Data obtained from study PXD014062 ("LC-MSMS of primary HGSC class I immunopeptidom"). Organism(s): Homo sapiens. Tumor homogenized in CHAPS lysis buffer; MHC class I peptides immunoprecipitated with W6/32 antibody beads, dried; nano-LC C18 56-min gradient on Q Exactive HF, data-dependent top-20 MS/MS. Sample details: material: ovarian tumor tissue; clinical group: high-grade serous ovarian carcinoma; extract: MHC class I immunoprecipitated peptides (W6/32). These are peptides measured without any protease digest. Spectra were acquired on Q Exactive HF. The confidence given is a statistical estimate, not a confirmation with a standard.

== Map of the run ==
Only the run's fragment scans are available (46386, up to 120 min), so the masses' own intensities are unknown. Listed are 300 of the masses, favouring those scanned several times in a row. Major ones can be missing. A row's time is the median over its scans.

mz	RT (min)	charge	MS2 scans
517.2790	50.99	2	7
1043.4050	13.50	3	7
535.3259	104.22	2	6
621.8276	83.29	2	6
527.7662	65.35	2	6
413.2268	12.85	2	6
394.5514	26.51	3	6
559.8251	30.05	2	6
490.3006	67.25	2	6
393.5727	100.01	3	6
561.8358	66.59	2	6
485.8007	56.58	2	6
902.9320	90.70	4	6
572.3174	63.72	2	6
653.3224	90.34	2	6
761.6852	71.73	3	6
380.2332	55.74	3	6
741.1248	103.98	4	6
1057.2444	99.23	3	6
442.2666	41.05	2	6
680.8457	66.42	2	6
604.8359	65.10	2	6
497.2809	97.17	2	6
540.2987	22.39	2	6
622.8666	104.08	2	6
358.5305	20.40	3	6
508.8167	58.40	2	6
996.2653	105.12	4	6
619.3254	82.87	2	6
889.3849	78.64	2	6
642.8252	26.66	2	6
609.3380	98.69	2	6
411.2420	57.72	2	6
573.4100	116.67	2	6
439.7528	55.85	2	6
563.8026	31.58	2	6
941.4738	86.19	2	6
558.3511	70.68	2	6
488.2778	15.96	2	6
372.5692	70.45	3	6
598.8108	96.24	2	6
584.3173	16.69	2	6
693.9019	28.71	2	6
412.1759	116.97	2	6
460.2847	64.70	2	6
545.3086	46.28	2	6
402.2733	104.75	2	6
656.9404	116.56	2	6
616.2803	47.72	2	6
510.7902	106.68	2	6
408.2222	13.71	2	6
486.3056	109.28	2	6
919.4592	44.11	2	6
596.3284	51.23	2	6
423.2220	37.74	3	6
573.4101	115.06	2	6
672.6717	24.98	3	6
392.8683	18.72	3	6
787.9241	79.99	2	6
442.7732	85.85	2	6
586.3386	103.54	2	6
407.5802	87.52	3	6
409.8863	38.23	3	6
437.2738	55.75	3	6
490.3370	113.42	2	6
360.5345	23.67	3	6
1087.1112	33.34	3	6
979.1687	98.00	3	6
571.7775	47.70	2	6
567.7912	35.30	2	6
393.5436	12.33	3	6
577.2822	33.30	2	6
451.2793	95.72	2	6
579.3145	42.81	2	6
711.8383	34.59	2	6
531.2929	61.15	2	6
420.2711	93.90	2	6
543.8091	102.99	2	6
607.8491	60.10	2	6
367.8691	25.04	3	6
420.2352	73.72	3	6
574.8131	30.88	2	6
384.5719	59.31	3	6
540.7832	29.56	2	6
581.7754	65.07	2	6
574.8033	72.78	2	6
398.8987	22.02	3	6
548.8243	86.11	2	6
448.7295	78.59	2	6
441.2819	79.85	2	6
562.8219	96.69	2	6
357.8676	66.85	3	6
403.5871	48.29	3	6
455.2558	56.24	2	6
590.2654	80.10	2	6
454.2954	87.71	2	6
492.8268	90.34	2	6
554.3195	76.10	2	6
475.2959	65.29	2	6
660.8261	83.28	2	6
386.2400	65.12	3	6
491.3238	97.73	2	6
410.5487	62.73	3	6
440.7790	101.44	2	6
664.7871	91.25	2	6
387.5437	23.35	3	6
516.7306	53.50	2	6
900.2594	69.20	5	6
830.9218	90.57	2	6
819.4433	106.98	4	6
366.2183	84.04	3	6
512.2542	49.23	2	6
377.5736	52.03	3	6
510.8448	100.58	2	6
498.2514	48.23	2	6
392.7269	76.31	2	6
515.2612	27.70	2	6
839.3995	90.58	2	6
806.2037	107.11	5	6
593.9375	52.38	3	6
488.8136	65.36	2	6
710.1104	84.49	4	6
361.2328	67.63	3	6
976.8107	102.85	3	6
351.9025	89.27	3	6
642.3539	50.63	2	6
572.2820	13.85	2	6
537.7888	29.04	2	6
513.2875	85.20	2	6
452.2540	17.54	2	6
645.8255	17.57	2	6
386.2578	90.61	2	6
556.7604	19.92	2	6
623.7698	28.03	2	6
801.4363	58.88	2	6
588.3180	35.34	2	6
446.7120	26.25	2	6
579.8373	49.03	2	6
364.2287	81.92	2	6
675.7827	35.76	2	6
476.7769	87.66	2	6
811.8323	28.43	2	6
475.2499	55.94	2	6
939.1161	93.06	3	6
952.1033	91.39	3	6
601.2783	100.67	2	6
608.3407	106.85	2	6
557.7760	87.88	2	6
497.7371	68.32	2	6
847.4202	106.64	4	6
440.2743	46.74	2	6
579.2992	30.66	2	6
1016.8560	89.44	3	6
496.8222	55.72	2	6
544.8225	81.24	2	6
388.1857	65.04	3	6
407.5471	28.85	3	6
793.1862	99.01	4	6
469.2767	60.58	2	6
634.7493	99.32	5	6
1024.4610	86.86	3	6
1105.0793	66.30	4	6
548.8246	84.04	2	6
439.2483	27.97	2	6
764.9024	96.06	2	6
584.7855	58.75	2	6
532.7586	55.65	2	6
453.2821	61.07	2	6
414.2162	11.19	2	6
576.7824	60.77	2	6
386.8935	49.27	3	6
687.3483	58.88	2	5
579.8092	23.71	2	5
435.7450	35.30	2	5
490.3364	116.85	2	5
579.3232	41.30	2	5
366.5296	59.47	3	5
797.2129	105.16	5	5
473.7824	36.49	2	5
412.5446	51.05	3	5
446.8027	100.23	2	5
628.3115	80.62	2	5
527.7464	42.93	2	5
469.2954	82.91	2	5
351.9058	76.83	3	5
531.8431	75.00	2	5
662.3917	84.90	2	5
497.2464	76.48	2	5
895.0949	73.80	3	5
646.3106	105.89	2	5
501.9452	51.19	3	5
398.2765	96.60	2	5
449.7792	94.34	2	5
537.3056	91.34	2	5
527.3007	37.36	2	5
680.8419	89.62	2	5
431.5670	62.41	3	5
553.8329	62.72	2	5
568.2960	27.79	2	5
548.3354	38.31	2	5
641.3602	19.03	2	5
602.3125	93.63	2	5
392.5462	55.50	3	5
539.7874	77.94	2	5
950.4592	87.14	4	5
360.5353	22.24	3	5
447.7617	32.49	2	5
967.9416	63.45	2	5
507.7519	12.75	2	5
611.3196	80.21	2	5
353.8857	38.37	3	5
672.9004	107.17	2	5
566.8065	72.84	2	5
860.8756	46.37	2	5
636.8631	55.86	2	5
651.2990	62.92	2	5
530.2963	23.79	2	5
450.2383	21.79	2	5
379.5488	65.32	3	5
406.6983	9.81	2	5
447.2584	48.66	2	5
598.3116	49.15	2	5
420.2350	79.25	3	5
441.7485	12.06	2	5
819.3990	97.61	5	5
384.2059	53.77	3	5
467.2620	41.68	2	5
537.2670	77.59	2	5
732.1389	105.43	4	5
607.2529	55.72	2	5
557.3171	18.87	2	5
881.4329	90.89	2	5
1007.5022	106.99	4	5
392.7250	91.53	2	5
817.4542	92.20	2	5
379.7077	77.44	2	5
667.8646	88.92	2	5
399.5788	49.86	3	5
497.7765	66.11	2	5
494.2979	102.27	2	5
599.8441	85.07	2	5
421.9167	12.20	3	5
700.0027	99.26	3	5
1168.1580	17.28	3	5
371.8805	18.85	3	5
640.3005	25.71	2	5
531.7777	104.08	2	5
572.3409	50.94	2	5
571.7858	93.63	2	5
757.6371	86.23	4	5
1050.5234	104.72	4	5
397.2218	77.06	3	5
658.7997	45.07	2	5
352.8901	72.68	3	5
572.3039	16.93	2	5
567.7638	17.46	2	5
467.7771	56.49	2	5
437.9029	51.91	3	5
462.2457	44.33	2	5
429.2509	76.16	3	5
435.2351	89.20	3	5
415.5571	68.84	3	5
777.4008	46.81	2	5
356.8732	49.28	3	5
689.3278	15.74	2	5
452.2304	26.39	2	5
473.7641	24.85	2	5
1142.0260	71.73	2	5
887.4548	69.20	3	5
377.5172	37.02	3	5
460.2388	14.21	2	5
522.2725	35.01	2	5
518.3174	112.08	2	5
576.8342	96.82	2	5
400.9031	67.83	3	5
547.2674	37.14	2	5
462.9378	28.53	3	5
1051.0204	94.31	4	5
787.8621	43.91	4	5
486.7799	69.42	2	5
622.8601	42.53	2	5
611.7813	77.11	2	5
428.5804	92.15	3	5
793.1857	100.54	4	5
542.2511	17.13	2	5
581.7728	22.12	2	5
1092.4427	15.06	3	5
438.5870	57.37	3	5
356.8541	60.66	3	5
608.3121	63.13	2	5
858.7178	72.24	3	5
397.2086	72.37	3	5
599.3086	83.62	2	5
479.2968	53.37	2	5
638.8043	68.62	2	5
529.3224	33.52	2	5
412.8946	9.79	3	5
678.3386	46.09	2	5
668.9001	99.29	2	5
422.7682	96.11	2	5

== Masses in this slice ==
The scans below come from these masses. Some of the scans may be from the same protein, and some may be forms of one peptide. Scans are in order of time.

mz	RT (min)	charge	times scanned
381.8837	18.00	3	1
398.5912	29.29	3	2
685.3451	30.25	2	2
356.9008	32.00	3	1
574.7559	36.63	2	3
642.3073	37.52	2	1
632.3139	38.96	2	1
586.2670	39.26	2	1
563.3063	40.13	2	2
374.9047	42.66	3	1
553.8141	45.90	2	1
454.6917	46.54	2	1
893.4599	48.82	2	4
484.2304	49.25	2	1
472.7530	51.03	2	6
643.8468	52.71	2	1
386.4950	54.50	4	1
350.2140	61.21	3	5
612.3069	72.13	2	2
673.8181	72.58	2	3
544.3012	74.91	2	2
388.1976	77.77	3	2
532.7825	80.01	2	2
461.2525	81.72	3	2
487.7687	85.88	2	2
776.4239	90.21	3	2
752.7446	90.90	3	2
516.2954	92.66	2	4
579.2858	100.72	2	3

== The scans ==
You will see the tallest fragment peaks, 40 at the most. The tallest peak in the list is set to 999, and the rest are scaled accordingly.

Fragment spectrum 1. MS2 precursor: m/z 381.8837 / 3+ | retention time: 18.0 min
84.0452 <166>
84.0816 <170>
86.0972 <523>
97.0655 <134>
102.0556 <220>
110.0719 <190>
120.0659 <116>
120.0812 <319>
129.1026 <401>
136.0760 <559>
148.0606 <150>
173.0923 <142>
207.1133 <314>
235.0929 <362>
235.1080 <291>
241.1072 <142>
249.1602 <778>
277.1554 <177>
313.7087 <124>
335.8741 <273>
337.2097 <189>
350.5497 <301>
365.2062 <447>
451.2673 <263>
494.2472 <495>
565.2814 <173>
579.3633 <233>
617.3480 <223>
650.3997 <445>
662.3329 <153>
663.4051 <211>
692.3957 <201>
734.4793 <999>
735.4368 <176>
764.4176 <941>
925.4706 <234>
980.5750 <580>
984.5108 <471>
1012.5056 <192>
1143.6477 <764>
Shortlist:
1) RAHEAKIRY	99%
Labelled peaks:
  451.2673 y3+
  579.3633 y4+
  650.3997 y5+
  365.2062 b3+
  494.2472 b4+
  565.2814 b5+
  337.2097 a3+
  1143.6477 precursor+
  84.0452 immonium E-H2O
  84.0816 immonium K-NH3
  86.0972 immonium L/I
  102.0556 immonium E
  110.0719 immonium H
  136.0760 immonium Y

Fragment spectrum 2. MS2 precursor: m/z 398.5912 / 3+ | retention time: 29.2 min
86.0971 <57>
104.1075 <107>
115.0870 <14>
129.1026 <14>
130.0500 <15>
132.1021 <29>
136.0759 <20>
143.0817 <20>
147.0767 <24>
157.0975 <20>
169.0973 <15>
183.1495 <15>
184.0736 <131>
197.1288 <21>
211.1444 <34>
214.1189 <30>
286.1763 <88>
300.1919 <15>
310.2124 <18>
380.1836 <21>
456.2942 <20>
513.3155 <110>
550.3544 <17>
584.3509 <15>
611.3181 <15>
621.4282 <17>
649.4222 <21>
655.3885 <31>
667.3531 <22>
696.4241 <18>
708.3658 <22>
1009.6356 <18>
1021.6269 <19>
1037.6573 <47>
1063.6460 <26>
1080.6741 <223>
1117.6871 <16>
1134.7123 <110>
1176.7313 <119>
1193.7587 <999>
Shortlist:
1) RPRSKLPRAL	90%
Labelled peaks:
  132.1021 y1+
  456.2942 y4+
  1037.6573 y9+
  1193.7587 precursor+
  86.0971 immonium L/I

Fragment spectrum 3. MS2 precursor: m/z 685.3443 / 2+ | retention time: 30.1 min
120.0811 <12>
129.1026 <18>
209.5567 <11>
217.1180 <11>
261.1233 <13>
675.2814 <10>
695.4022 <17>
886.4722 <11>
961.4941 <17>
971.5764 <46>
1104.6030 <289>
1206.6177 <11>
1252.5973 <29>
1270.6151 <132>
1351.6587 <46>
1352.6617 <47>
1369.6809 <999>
Shortlist:
1) YPMPADQRRHV	90%
Labelled peaks:
  695.4022 y5+
  1206.6177 y10+
  261.1233 b2+
  675.2814 b6+
  1252.5973 b10+
  961.4941 y8-NH3+
  1369.6809 precursor+

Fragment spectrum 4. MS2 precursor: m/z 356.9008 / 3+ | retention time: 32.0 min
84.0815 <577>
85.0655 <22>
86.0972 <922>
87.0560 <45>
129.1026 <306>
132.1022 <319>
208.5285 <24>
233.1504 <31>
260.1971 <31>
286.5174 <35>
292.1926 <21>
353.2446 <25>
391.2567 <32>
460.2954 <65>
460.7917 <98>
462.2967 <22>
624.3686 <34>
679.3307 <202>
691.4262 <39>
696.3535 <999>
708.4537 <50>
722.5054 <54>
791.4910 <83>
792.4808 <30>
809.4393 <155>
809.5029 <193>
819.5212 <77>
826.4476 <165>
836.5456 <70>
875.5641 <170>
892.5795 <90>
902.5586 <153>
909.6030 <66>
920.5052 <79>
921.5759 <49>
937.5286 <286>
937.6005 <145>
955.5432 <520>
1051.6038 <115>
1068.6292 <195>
Shortlist: none found

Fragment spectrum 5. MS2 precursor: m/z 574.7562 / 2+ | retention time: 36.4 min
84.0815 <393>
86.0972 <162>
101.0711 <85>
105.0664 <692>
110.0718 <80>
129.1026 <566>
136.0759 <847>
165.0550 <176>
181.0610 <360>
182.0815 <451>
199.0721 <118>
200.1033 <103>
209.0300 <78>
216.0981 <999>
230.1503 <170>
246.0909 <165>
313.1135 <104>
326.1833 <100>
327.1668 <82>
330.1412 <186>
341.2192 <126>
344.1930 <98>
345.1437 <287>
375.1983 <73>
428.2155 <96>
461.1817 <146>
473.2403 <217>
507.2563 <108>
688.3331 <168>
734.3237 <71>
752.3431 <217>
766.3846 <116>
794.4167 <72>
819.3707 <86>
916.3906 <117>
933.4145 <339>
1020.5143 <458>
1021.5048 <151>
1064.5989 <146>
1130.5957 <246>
Shortlist:
1) SQNMNTKYY	99%
Labelled peaks:
  182.0815 y1+
  345.1437 y2+
  473.2403 y3+
  688.3331 y5+
  819.3707 y6+
  933.4145 y7+
  216.0981 b2+
  330.1412 b3+
  461.1817 b4+
  916.3906 y7-NH3+
  199.0721 b2-NH3+
  313.1135 b3-NH3+
  230.1503 int. TK
  246.0909 int. NM
  326.1833 int. NTK-H2O
  344.1930 int. NTK
  507.2563 int. NTKY
  84.0815 immonium K-NH3
  101.0711 immonium Q
  136.0759 immonium Y

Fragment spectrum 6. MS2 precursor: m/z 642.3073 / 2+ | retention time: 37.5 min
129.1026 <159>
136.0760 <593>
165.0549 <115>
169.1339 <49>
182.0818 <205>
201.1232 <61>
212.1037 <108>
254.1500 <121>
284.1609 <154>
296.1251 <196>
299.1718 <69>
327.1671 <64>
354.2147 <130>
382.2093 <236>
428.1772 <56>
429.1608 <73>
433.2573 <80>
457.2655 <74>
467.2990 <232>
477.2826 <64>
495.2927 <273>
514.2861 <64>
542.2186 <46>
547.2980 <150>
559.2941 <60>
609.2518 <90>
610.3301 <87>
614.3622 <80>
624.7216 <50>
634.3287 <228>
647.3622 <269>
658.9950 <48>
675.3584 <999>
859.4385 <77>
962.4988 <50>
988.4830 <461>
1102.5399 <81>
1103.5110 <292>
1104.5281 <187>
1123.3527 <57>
Shortlist:
1) RIYNQPSENY	99%
Labelled peaks:
  182.0818 y1+
  296.1251 y2+
  609.2518 y5+
  433.2573 b3+
  547.2980 b4+
  675.3584 b5+
  859.4385 b7+
  988.4830 b8+
  1102.5399 b9+
  647.3622 a5+
  428.1772 int. PSEN
  136.0760 immonium Y

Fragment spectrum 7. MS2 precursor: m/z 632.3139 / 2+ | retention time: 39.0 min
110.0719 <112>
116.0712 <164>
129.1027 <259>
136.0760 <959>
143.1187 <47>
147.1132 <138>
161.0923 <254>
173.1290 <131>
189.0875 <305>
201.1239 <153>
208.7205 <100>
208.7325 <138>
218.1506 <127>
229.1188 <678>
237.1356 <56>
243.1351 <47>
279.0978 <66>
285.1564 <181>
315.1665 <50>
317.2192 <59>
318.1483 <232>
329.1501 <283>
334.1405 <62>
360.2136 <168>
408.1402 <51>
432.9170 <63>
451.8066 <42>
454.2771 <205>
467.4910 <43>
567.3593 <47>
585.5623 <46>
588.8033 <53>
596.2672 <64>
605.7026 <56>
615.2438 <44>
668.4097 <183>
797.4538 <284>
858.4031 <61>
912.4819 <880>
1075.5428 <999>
Shortlist:
1) STYDETLHVAK	99%
Labelled peaks:
  147.1132 y1+
  218.1506 y2+
  317.2192 y3+
  454.2771 y4+
  567.3593 y5+
  668.4097 y6+
  797.4538 y7+
  912.4819 y8+
  1075.5428 y9+
  588.8033 y10++
  189.0875 b2+
  129.1027 y1-H2O+
  201.1239 y2-NH3+
  334.1405 b3-H2O+
  161.0923 a2+
  237.1356 int. HV
  279.0978 int. YD
  408.1402 int. YDE
  110.0719 immonium H
  136.0760 immonium Y

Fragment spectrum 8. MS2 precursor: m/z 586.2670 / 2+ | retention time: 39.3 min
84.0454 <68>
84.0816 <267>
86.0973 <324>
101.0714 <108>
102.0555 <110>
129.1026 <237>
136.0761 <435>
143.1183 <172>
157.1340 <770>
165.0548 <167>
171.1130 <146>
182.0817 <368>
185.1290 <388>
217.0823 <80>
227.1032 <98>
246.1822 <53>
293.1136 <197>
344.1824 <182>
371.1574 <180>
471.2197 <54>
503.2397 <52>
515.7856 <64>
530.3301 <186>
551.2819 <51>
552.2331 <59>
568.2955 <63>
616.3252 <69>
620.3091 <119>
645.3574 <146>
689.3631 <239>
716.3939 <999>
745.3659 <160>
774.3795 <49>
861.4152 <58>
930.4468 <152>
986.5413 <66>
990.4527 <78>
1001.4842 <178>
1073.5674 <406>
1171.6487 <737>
Shortlist:
1) KTFNEPGSEY	90%
Labelled peaks:
  182.0817 y1+
  552.2331 y5+
  620.3091 b5+
  774.3795 b7+
  861.4152 b8+
  990.4527 b9+
  293.1136 y2-H2O+
  84.0454 immonium E-H2O
  84.0816 immonium K-NH3
  102.0555 immonium E
  136.0761 immonium Y

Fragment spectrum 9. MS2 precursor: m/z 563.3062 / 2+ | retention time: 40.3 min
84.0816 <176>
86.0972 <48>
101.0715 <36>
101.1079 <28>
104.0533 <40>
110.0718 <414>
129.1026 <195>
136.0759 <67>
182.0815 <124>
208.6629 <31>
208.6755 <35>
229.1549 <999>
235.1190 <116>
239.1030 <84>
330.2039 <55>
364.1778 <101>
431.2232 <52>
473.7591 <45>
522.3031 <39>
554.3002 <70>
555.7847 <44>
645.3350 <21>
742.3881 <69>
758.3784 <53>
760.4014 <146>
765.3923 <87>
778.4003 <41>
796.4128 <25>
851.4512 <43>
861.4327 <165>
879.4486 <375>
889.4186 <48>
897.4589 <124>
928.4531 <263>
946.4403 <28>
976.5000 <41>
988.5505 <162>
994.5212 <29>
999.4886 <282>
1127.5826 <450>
Shortlist:
1) HPFKGTQTPL	99%
Labelled peaks:
  229.1549 y2+
  330.2039 y3+
  988.5505 y9+
  235.1190 b2+
  796.4128 b7+
  897.4589 b8+
  994.5212 b9+
  364.1778 b3-H2O+
  778.4003 b7-H2O+
  879.4486 b8-H2O+
  976.5000 b9-H2O+
  554.3002 precursor-H2O++
  84.0816 immonium K-NH3
  86.0972 immonium L/I
  101.0715 immonium Q
  101.1079 immonium K
  110.0718 immonium H
Likely also present: KAYQDRLAY (2+, m/z 564.30): y1+ 182.0815, y4+ 522.3031, y6+ 765.3923, y7+ 928.4531, y8+ 999.4886

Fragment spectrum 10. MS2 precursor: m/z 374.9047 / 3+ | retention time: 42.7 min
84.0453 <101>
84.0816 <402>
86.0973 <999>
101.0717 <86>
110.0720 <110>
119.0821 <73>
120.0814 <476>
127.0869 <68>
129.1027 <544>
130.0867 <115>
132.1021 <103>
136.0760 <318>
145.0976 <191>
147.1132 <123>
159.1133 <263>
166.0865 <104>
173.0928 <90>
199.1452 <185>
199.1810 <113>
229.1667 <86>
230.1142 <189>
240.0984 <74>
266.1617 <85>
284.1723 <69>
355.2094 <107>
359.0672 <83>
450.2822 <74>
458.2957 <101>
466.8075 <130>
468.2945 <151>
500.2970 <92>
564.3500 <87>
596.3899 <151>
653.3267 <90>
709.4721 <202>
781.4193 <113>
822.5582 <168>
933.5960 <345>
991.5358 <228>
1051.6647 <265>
Shortlist:
1) ATQLLKLAHK	99%
Labelled peaks:
  147.1132 y1+
  284.1723 y2+
  355.2094 y3+
  468.2945 y4+
  596.3899 y5+
  709.4721 y6+
  822.5582 y7+
  1051.6647 y9+
  173.0928 b2+
  129.1027 y1-H2O+
  130.0867 y1-NH3+
  266.1617 y2-H2O+
  450.2822 y4-H2O+
  933.5960 y8-NH3+
  145.0976 a2+
  230.1142 int. TQ
  84.0453 immonium Q-NH3
  84.0816 immonium K-NH3
  86.0973 immonium L/I
  101.0717 immonium Q
  110.0720 immonium H

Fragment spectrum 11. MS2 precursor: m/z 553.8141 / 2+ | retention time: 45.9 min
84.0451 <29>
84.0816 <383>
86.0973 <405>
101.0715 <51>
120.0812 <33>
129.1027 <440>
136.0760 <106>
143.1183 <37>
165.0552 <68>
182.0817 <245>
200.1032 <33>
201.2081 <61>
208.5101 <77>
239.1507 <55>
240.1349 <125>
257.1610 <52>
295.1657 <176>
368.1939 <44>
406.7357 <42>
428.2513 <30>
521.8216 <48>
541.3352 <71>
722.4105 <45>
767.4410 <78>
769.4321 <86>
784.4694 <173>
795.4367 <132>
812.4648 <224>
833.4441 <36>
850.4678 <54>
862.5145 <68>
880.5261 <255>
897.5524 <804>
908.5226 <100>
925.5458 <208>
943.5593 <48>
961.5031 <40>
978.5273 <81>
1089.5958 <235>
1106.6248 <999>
Shortlist:
1) KQQKEGLLY	99%
Labelled peaks:
  182.0817 y1+
  295.1657 y2+
  722.4105 y6+
  850.4678 y7+
  978.5273 y8+
  257.1610 b2+
  812.4648 b7+
  406.7357 b7++
  925.5458 b8+
  833.4441 y7-NH3+
  961.5031 y8-NH3+
  239.1507 b2-H2O+
  240.1349 b2-NH3+
  368.1939 b3-NH3+
  795.4367 b7-NH3+
  908.5226 b8-NH3+
  784.4694 a7+
  897.5524 a8+
  1106.6248 precursor+
  428.2513 int. KEGL
  84.0451 immonium E-H2O
  84.0816 immonium K-NH3
  86.0973 immonium L/I
  101.0715 immonium Q
  136.0760 immonium Y

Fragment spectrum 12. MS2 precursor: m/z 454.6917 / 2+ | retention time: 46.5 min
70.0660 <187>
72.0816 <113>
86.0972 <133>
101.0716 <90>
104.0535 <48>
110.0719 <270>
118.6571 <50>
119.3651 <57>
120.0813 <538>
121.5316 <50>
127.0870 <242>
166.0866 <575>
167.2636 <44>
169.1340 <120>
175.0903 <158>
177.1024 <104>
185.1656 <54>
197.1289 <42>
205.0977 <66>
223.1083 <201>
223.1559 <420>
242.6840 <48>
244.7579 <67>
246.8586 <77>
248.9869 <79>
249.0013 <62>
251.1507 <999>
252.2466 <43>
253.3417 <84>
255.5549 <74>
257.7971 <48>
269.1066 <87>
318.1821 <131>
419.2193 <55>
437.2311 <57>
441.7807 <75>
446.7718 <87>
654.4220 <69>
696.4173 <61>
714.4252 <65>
Shortlist: unassigned

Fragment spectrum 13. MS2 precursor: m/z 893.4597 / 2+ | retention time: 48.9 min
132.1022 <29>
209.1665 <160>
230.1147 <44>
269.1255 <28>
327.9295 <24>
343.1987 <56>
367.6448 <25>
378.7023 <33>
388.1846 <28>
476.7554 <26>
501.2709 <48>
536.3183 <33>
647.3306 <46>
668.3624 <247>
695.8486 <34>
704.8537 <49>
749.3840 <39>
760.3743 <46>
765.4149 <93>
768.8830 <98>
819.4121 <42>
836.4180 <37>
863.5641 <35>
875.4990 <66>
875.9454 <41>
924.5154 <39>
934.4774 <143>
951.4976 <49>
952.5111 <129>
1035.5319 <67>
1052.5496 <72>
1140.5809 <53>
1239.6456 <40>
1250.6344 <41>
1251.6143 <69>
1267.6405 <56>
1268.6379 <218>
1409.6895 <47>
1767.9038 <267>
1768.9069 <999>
Shortlist:
1) QPRNPATSVTSQGTQTL	90%
Labelled peaks:
  132.1022 y1+
  647.3306 y6+
  934.4774 y9+
  765.4149 b7+
  951.4976 b9+
  1052.5496 b10+
  1267.6405 b12+
  343.1987 y3-H2O+
  501.2709 y5-H2O+
  1035.5319 b10-NH3+
  1250.6344 b12-NH3+
  704.8537 b14-NH3++
  768.8830 b15-NH3++
  819.4121 b16-NH3++
  1239.6456 a12+
  388.1846 int. GTQT

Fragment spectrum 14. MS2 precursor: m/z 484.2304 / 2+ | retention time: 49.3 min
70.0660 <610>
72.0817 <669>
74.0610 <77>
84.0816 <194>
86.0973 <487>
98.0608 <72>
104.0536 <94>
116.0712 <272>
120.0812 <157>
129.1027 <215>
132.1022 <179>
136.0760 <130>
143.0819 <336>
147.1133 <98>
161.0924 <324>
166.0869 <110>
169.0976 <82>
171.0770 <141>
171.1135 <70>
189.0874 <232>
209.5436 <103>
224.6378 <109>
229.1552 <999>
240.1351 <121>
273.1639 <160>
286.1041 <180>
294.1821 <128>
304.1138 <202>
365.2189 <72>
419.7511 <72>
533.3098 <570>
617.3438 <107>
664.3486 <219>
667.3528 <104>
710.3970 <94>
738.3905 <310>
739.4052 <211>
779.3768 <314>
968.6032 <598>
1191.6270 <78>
Shortlist:
1) STDMPAAFK	99%
Labelled peaks:
  147.1133 y1+
  294.1821 y2+
  365.2189 y3+
  533.3098 y5+
  664.3486 y6+
  779.3768 y7+
  189.0874 b2+
  304.1138 b3+
  129.1027 y1-H2O+
  171.0770 b2-H2O+
  286.1041 b3-H2O+
  161.0924 a2+
  240.1351 int. PAA
  70.0660 immonium P
  74.0610 immonium T
  84.0816 immonium K-NH3
  104.0536 immonium M
  120.0812 immonium F

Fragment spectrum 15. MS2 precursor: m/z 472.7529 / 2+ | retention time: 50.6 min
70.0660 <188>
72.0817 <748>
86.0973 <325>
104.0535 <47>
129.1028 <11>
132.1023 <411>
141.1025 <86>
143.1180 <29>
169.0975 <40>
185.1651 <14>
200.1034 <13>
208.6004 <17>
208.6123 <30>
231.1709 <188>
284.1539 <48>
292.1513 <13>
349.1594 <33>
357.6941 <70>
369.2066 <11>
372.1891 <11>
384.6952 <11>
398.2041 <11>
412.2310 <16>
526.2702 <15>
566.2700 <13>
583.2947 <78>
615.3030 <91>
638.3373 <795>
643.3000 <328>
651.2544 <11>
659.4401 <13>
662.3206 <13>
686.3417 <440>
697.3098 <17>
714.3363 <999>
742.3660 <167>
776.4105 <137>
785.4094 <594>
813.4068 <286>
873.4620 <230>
Shortlist:
1) APSRNGMVL	99%
Labelled peaks:
  132.1023 y1+
  231.1709 y2+
  776.4105 y7+
  873.4620 y8+
  169.0975 b2+
  412.2310 b4+
  526.2702 b5+
  583.2947 b6+
  292.1513 b6++
  714.3363 b7+
  813.4068 b8+
  566.2700 b6-NH3+
  697.3098 b7-NH3+
  349.1594 b7-NH3++
  398.2041 b8-H2O++
  141.1025 a2+
  686.3417 a7+
  785.4094 a8+
  643.3000 int. PSRNGM
  70.0660 immonium P
  72.0817 immonium V
  86.0973 immonium L/I
  104.0535 immonium M

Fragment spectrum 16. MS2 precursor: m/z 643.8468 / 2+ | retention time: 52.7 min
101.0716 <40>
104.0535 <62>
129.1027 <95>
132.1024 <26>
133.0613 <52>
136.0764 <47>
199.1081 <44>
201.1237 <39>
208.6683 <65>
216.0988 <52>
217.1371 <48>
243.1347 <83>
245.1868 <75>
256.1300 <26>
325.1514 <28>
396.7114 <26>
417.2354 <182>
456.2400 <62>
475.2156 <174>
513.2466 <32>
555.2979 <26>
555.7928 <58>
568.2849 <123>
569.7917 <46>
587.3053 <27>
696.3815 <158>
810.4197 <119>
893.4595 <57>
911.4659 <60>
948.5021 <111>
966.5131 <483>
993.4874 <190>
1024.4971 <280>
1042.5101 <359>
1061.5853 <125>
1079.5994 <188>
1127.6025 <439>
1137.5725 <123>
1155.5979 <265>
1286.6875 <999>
Shortlist:
1) RPQDAKNTMIL	99%
Labelled peaks:
  132.1024 y1+
  245.1868 y2+
  568.2849 b5+
  696.3815 b6+
  810.4197 b7+
  911.4659 b8+
  456.2400 b8++
  1042.5101 b9+
  1155.5979 b10+
  396.7114 b7-H2O++
  893.4595 b8-H2O+
  1024.4971 b9-H2O+
  513.2466 b9-NH3++
  569.7917 b10-NH3++
  1127.6025 a10+
  1286.6875 precursor+
  101.0716 immonium Q
  104.0535 immonium M

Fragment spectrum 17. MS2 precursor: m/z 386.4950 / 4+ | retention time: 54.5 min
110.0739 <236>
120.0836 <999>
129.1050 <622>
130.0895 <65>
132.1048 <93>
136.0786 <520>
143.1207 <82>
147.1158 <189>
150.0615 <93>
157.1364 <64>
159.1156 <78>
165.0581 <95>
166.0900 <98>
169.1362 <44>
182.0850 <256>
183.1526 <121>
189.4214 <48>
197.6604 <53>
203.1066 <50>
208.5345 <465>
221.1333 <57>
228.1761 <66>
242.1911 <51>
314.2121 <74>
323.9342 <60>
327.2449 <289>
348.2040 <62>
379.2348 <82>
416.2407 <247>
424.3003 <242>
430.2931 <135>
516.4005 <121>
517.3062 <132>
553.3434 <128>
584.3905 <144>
Shortlist: no peptide assigned

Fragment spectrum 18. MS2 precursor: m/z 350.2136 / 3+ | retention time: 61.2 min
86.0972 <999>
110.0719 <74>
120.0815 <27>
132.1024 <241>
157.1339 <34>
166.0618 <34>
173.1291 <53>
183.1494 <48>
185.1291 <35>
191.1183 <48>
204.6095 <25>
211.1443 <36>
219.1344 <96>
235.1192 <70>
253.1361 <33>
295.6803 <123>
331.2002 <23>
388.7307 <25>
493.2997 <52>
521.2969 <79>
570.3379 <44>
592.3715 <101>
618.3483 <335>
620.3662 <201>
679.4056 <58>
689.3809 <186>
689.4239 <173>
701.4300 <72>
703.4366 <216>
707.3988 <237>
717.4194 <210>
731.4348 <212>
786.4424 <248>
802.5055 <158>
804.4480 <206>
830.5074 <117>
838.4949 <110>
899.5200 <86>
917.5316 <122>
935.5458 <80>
Shortlist:
1) LPHNRLVSL	99%
Labelled peaks:
  132.1024 y1+
  219.1344 y2+
  701.4300 y6+
  838.4949 y7+
  935.5458 y8+
  211.1443 b2+
  618.3483 b5+
  731.4348 b6+
  830.5074 b7+
  917.5316 b8+
  899.5200 b8-H2O+
  183.1494 a2+
  703.4366 a6+
  802.5055 a7+
  235.1192 int. PH
  521.2969 int. HNRL
  717.4194 int. PHNRLV
  86.0972 immonium L/I
  110.0719 immonium H

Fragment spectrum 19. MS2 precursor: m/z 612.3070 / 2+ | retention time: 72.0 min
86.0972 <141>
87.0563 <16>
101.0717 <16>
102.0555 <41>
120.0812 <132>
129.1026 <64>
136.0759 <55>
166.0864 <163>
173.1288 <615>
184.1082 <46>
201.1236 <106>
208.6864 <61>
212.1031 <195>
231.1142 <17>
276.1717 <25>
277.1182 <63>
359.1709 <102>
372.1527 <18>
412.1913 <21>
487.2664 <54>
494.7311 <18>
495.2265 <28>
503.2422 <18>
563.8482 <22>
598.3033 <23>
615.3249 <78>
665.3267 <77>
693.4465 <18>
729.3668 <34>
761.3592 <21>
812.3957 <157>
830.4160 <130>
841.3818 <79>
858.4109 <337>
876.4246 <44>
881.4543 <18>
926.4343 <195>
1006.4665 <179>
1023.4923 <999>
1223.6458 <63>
Shortlist: not identified

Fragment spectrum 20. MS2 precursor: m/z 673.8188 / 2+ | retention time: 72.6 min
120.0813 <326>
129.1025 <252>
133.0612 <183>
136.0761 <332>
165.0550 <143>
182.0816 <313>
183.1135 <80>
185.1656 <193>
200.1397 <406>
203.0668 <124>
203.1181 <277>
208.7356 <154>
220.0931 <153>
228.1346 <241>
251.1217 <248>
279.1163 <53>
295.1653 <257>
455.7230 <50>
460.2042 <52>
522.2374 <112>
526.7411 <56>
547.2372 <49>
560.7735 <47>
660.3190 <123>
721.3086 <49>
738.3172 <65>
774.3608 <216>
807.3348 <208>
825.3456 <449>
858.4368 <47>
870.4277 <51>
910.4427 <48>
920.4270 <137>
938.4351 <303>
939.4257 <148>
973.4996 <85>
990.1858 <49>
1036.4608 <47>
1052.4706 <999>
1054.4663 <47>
Shortlist:
1) FMKDTDSINLY	99%
Labelled peaks:
  182.0816 y1+
  295.1653 y2+
  279.1163 b2+
  522.2374 b4+
  738.3172 b6+
  825.3456 b7+
  938.4351 b8+
  1052.4706 b9+
  526.7411 b9++
  807.3348 b7-H2O+
  920.4270 b8-H2O+
  251.1217 a2+
  200.1397 int. IN-CO
  203.0668 int. DS
  228.1346 int. IN
  460.2042 int. KDTD
  120.0813 immonium F
  136.0761 immonium Y

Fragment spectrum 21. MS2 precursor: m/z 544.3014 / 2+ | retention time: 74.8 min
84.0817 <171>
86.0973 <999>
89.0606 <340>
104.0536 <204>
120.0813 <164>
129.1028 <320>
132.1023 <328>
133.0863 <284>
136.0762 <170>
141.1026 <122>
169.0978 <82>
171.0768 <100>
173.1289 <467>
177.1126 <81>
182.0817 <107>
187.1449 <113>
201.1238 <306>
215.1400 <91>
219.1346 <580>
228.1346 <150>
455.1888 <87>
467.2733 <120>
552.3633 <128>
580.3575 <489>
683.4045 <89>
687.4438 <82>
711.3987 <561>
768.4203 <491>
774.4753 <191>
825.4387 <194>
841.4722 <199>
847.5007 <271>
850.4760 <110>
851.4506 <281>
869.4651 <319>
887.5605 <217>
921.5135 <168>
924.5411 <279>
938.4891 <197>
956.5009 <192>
Shortlist:
1) RPVNLMGTSL	99%
Labelled peaks:
  132.1023 y1+
  219.1346 y2+
  467.2733 b4+
  580.3575 b5+
  711.3987 b6+
  768.4203 b7+
  869.4651 b8+
  956.5009 b9+
  201.1238 y2-H2O+
  851.4506 b8-H2O+
  938.4891 b9-H2O+
  552.3633 a5+
  683.4045 a6+
  841.4722 a8+
  228.1346 int. NL
  86.0973 immonium L/I
  104.0536 immonium M

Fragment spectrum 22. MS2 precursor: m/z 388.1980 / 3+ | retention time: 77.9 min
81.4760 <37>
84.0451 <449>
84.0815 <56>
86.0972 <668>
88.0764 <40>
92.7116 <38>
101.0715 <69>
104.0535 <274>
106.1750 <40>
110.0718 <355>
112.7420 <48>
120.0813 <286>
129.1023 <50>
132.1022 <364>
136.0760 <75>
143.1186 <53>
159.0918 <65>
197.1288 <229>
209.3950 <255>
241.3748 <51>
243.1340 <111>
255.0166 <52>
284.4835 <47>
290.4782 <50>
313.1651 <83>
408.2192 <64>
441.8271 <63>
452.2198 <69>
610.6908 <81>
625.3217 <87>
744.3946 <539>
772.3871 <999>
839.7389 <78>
Shortlist:
1) HPRAYFMQL	90%
Labelled peaks:
  132.1022 y1+
  625.3217 b5+
  313.1651 b5++
  772.3871 b6+
  452.2198 b7++
  243.1340 y2-NH3+
  744.3946 a6+
  84.0451 immonium Q-NH3
  86.0972 immonium L/I
  101.0715 immonium Q
  104.0535 immonium M
  110.0718 immonium H
  120.0813 immonium F
  136.0760 immonium Y

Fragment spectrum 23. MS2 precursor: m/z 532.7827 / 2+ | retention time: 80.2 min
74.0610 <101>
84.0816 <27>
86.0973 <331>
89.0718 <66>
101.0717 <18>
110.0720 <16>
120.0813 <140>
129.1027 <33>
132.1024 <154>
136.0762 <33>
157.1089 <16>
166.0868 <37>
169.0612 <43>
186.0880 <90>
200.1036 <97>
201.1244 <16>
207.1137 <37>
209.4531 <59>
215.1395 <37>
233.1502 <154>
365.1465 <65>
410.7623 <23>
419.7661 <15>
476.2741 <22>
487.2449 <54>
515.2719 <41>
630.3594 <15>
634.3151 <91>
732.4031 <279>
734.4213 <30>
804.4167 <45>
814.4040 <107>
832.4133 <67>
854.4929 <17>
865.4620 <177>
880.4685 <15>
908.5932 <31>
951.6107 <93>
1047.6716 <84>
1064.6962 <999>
Shortlist:
1) AQMRFPTTL	99%
Labelled peaks:
  132.1024 y1+
  233.1502 y2+
  734.4213 y6+
  865.4620 y7+
  200.1036 b2+
  487.2449 b4+
  634.3151 b5+
  832.4133 b7+
  215.1395 y2-H2O+
  814.4040 b7-H2O+
  804.4167 a7+
  74.0610 immonium T
  86.0973 immonium L/I
  101.0717 immonium Q
  120.0813 immonium F

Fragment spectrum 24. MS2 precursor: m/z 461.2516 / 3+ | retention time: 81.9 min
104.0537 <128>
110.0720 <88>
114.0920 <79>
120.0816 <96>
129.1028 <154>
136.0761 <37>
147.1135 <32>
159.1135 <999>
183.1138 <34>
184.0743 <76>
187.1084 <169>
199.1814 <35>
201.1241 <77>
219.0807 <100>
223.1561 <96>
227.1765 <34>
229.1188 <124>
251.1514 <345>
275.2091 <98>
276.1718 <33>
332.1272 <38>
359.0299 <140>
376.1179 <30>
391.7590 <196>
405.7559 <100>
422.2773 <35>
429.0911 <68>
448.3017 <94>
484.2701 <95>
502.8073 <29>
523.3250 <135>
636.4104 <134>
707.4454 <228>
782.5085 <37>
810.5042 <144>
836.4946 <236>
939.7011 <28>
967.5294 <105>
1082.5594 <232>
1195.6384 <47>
Shortlist:
1) SVLDMEAITFKK	99%
Labelled peaks:
  147.1135 y1+
  275.2091 y2+
  422.2773 y3+
  523.3250 y4+
  636.4104 y5+
  707.4454 y6+
  836.4946 y7+
  967.5294 y8+
  484.2701 y8++
  1082.5594 y9+
  1195.6384 y10+
  187.1084 b2+
  129.1028 y1-H2O+
  159.1135 a2+
  201.1241 int. LD-CO
  229.1188 int. LD
  276.1718 int. FK
  332.1272 int. MEA
  376.1179 int. DME
  104.0537 immonium M
  120.0816 immonium F

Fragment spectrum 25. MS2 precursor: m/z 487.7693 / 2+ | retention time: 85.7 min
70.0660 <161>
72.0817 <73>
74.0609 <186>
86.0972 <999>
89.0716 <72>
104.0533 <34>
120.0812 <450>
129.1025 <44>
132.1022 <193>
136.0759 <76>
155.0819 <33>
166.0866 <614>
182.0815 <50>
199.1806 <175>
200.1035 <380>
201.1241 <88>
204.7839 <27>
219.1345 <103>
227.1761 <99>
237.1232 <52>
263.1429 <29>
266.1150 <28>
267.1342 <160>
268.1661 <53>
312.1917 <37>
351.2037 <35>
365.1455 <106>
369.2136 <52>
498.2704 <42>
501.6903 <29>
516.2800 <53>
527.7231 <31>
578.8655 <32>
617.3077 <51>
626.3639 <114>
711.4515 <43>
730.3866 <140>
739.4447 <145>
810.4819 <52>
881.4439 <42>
Shortlist:
1) AQIQGPLTF	98%
Labelled peaks:
  166.0866 y1+
  267.1342 y2+
  200.1035 b2+
  498.2704 b5+
  516.2800 y5-H2O+
  155.0819 int. GP
  268.1661 int. GPL
  312.1917 int. PLT
  369.2136 int. GPLT
  70.0660 immonium P
  74.0609 immonium T
  86.0972 immonium L/I
  120.0812 immonium F

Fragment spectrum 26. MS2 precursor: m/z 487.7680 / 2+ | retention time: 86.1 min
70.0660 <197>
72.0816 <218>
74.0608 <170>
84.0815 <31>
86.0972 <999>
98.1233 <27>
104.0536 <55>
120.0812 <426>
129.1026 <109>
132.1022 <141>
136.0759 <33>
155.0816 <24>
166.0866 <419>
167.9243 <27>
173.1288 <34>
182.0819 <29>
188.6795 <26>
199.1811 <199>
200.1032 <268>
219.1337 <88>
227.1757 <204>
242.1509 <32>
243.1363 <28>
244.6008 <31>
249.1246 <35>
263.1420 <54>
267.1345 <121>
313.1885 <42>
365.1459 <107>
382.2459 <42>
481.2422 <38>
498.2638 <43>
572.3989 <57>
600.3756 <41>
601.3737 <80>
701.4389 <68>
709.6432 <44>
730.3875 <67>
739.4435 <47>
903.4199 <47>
The same precursor as scan 25 and at about the same time. Recurring here: that scan's b2+, b5+, y1+ and y2+.
Shortlist:
1) AQIQGPLTF	99%
Labelled peaks:
  166.0866 y1+
  267.1345 y2+
  200.1032 b2+
  313.1885 b3+
  498.2638 b5+
  249.1246 y2-H2O+
  481.2422 b5-NH3+
  155.0816 int. GP
  242.1509 int. QI
  70.0660 immonium P
  74.0608 immonium T
  86.0972 immonium L/I
  120.0812 immonium F

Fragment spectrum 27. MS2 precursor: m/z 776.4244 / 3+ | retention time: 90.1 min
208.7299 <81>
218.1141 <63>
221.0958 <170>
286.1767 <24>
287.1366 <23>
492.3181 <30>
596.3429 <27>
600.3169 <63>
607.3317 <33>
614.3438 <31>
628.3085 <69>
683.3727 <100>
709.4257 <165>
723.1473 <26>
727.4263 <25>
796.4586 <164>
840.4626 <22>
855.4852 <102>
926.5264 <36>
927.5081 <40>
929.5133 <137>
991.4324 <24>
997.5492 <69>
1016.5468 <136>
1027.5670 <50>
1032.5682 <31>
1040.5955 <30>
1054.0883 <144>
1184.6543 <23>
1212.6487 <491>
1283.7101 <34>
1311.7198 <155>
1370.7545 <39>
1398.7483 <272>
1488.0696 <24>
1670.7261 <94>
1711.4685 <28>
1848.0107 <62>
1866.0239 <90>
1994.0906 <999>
Shortlist:
1) LRTWGLQATNAVSPLKEQIMA	99%
Labelled peaks:
  221.0958 y2+
  929.5133 y8+
  1016.5468 y9+
  614.3438 b5+
  727.4263 b6+
  855.4852 b7+
  926.5264 b8+
  1027.5670 b9+
  1212.6487 b11+
  1311.7198 b12+
  1398.7483 b13+
  1866.0239 b17+
  1994.0906 b18+
  997.5492 b18++
  1054.0883 b19++
  1848.0107 b17-H2O+
  1184.6543 a11+
  1370.7545 a13+
  287.1366 int. ATN
  596.3429 int. PLKEQ
  709.4257 int. PLKEQI

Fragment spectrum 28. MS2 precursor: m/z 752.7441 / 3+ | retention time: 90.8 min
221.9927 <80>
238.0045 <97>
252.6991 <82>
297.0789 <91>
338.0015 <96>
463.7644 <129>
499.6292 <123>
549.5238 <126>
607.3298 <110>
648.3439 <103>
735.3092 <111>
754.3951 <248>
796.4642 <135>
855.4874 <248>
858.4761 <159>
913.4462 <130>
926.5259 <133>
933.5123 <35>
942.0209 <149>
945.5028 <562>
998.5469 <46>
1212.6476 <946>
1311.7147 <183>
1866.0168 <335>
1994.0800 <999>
Compared with scan 27, this peptide measures about 71.04 Da lighter. Recurring here: that scan's b7+, b8+, b11+, b12+, b17+ and b18+. Shifted by that mass: that scan's y8+ to 858.4761 (y7+ here), y9+ to 945.5028 (y8+ here).
Shortlist:
1) LRTWGLQATNAVSPLKEQIM	90%
Labelled peaks:
  648.3439 y5+
  858.4761 y7+
  945.5028 y8+
  855.4874 b7+
  926.5259 b8+
  463.7644 b8++
  1212.6476 b11+
  1311.7147 b12+
  1866.0168 b17+
  933.5123 b17++
  1994.0800 b18+

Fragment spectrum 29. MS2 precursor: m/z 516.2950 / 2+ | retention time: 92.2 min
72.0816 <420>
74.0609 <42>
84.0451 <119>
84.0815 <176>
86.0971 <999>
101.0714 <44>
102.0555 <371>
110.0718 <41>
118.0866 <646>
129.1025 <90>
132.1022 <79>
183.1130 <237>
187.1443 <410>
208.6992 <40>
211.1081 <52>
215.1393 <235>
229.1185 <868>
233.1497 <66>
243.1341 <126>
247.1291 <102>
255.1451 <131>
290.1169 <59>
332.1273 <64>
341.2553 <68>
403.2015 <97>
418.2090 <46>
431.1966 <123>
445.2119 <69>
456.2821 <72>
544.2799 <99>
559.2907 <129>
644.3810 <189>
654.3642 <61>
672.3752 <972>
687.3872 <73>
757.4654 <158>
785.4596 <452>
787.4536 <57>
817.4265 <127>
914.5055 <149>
Shortlist:
1) KLVDCIIEV	99%
Labelled peaks:
  118.0866 y1+
  247.1291 y2+
  341.2553 b3+
  456.2821 b4+
  559.2907 b5+
  672.3752 b6+
  785.4596 b7+
  914.5055 b8+
  229.1185 y2-H2O+
  654.3642 b6-H2O+
  644.3810 a6+
  757.4654 a7+
  215.1393 int. IE-CO
  243.1341 int. IE
  332.1273 int. DCI
  431.1966 int. LVDC
  445.2119 int. DCII
  72.0816 immonium V
  84.0451 immonium E-H2O
  84.0815 immonium K-NH3
  86.0971 immonium L/I
  102.0555 immonium E

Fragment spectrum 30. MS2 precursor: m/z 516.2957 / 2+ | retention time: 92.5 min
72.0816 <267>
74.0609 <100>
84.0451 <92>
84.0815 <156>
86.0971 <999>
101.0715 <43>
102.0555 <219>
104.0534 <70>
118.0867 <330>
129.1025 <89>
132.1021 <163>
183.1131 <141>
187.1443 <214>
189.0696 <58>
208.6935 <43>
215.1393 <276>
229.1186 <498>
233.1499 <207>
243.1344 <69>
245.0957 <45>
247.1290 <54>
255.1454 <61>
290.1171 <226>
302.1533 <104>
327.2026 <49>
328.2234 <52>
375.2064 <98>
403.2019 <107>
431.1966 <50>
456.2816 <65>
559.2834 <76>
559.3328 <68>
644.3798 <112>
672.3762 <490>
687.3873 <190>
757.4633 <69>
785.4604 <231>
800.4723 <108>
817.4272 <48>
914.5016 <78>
The same precursor as scan 29 and at about the same time. Recurring here: that scan's b4+, b6+, b7+, b8+, y1+ and y2+.
Shortlist:
1) KLVDCIIEV	99%
Labelled peaks:
  118.0867 y1+
  247.1290 y2+
  456.2816 b4+
  672.3762 b6+
  785.4604 b7+
  914.5016 b8+
  229.1186 y2-H2O+
  644.3798 a6+
  757.4633 a7+
  215.1393 int. IE-CO
  243.1344 int. IE
  431.1966 int. LVDC
  72.0816 immonium V
  84.0451 immonium E-H2O
  84.0815 immonium K-NH3
  86.0971 immonium L/I
  102.0555 immonium E

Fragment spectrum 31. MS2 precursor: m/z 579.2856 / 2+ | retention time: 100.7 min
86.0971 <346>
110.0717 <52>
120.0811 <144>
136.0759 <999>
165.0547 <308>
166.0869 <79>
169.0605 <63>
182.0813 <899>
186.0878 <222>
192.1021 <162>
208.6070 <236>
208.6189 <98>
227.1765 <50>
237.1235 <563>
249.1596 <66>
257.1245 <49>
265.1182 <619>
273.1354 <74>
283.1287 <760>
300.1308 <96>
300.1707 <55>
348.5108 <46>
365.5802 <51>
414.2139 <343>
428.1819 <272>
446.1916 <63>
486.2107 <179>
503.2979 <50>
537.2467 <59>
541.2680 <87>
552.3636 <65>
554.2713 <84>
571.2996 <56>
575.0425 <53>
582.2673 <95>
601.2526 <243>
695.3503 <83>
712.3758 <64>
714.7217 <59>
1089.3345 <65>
Shortlist:
1) GQNWLIYTY	99%
Labelled peaks:
  182.0813 y1+
  283.1287 y2+
  446.1916 y3+
  186.0878 b2+
  300.1308 b3+
  486.2107 b4+
  712.3758 b6+
  265.1182 y2-H2O+
  428.1819 y3-H2O+
  541.2680 y4-H2O+
  169.0605 b2-NH3+
  582.2673 b5-NH3+
  695.3503 b6-NH3+
  227.1765 int. LI
  300.1707 int. WL
  414.2139 int. NWL
  86.0971 immonium L/I
  136.0759 immonium Y

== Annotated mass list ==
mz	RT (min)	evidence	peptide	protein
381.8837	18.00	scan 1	RAHEAKIRY	C3
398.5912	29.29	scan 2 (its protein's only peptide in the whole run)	RPRSKLPRAL	GTF3C3 (rests on one peptide)
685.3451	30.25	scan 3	YPMPADQRRHV	AMBRA1
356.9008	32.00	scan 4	no label	-
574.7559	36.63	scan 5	SQNMNTKYY	XPO1
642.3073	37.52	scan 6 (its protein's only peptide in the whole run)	RIYNQPSENY	TM6SF1 (rests on one peptide)
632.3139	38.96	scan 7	STYDETLHVAK	KIF20A
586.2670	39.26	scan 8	KTFNEPGSEY	SMARCA4
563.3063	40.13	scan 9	HPFKGTQTPL	RAI2
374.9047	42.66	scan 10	ATQLLKLAHK	RPL7A
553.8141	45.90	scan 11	KQQKEGLLY	DNAJB12
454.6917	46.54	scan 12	no label	-
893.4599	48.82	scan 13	QPRNPATSVTSQGTQTL	AMBRA1
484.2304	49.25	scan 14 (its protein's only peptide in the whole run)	STDMPAAFK	RNPC3 (rests on one peptide)
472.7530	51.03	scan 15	APSRNGMVL	RPL13
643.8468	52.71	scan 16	RPQDAKNTMIL	C3
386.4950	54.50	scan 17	no label	-
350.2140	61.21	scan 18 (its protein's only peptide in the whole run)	LPHNRLVSL	LRRC58 (rests on one peptide)
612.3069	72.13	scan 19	no label	-
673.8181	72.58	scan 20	FMKDTDSINLY	XPO1
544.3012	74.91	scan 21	RPVNLMGTSL	CDK5RAP3
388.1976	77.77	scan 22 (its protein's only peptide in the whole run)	HPRAYFMQL	POLR3K (rests on one peptide)
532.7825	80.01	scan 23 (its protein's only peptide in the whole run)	AQMRFPTTL	NUP155 (rests on one peptide)
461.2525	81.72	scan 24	SVLDMEAITFKK	CAPN1
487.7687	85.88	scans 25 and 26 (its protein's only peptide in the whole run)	AQIQGPLTF	ZNF485 (rests on one peptide)
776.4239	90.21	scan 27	LRTWGLQATNAVSPLKEQIMA	COQ6
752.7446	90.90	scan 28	LRTWGLQATNAVSPLKEQIM	COQ6
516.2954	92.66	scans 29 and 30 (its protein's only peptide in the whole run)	KLVDCIIEV	MTG1 (rests on one peptide)
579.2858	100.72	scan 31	GQNWLIYTY	KIF20A

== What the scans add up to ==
- Scans 1 and 16: 2 peptides of Complement C3 (C3, P01024). These scans cover residues 481-489 and 1376-1386 of its 1663 residues.
- Scans 3 and 13: 2 peptides of Activating molecule in BECN1-regulated autophagy protein 1 (AMBRA1, Q9C0C7). These scans cover residues 999-1009 and 1091-1107 of its 1298 residues.
- Scans 5 and 20: 2 peptides of Exportin-1 (XPO1, O14980). These scans cover residues 70-78 and 444-454 of its 1071 residues.
- Scans 7 and 31: 2 peptides of Kinesin-like protein KIF20A (KIF20A, O95235). These scans cover residues 151-159 and 489-499 of its 890 residues.
- Scans 27 and 28: 2 peptides of Ubiquinone biosynthesis monooxygenase COQ6, mitochondrial (COQ6, Q9Y2Z9). These scans cover residues 444-464 of its 468 residues.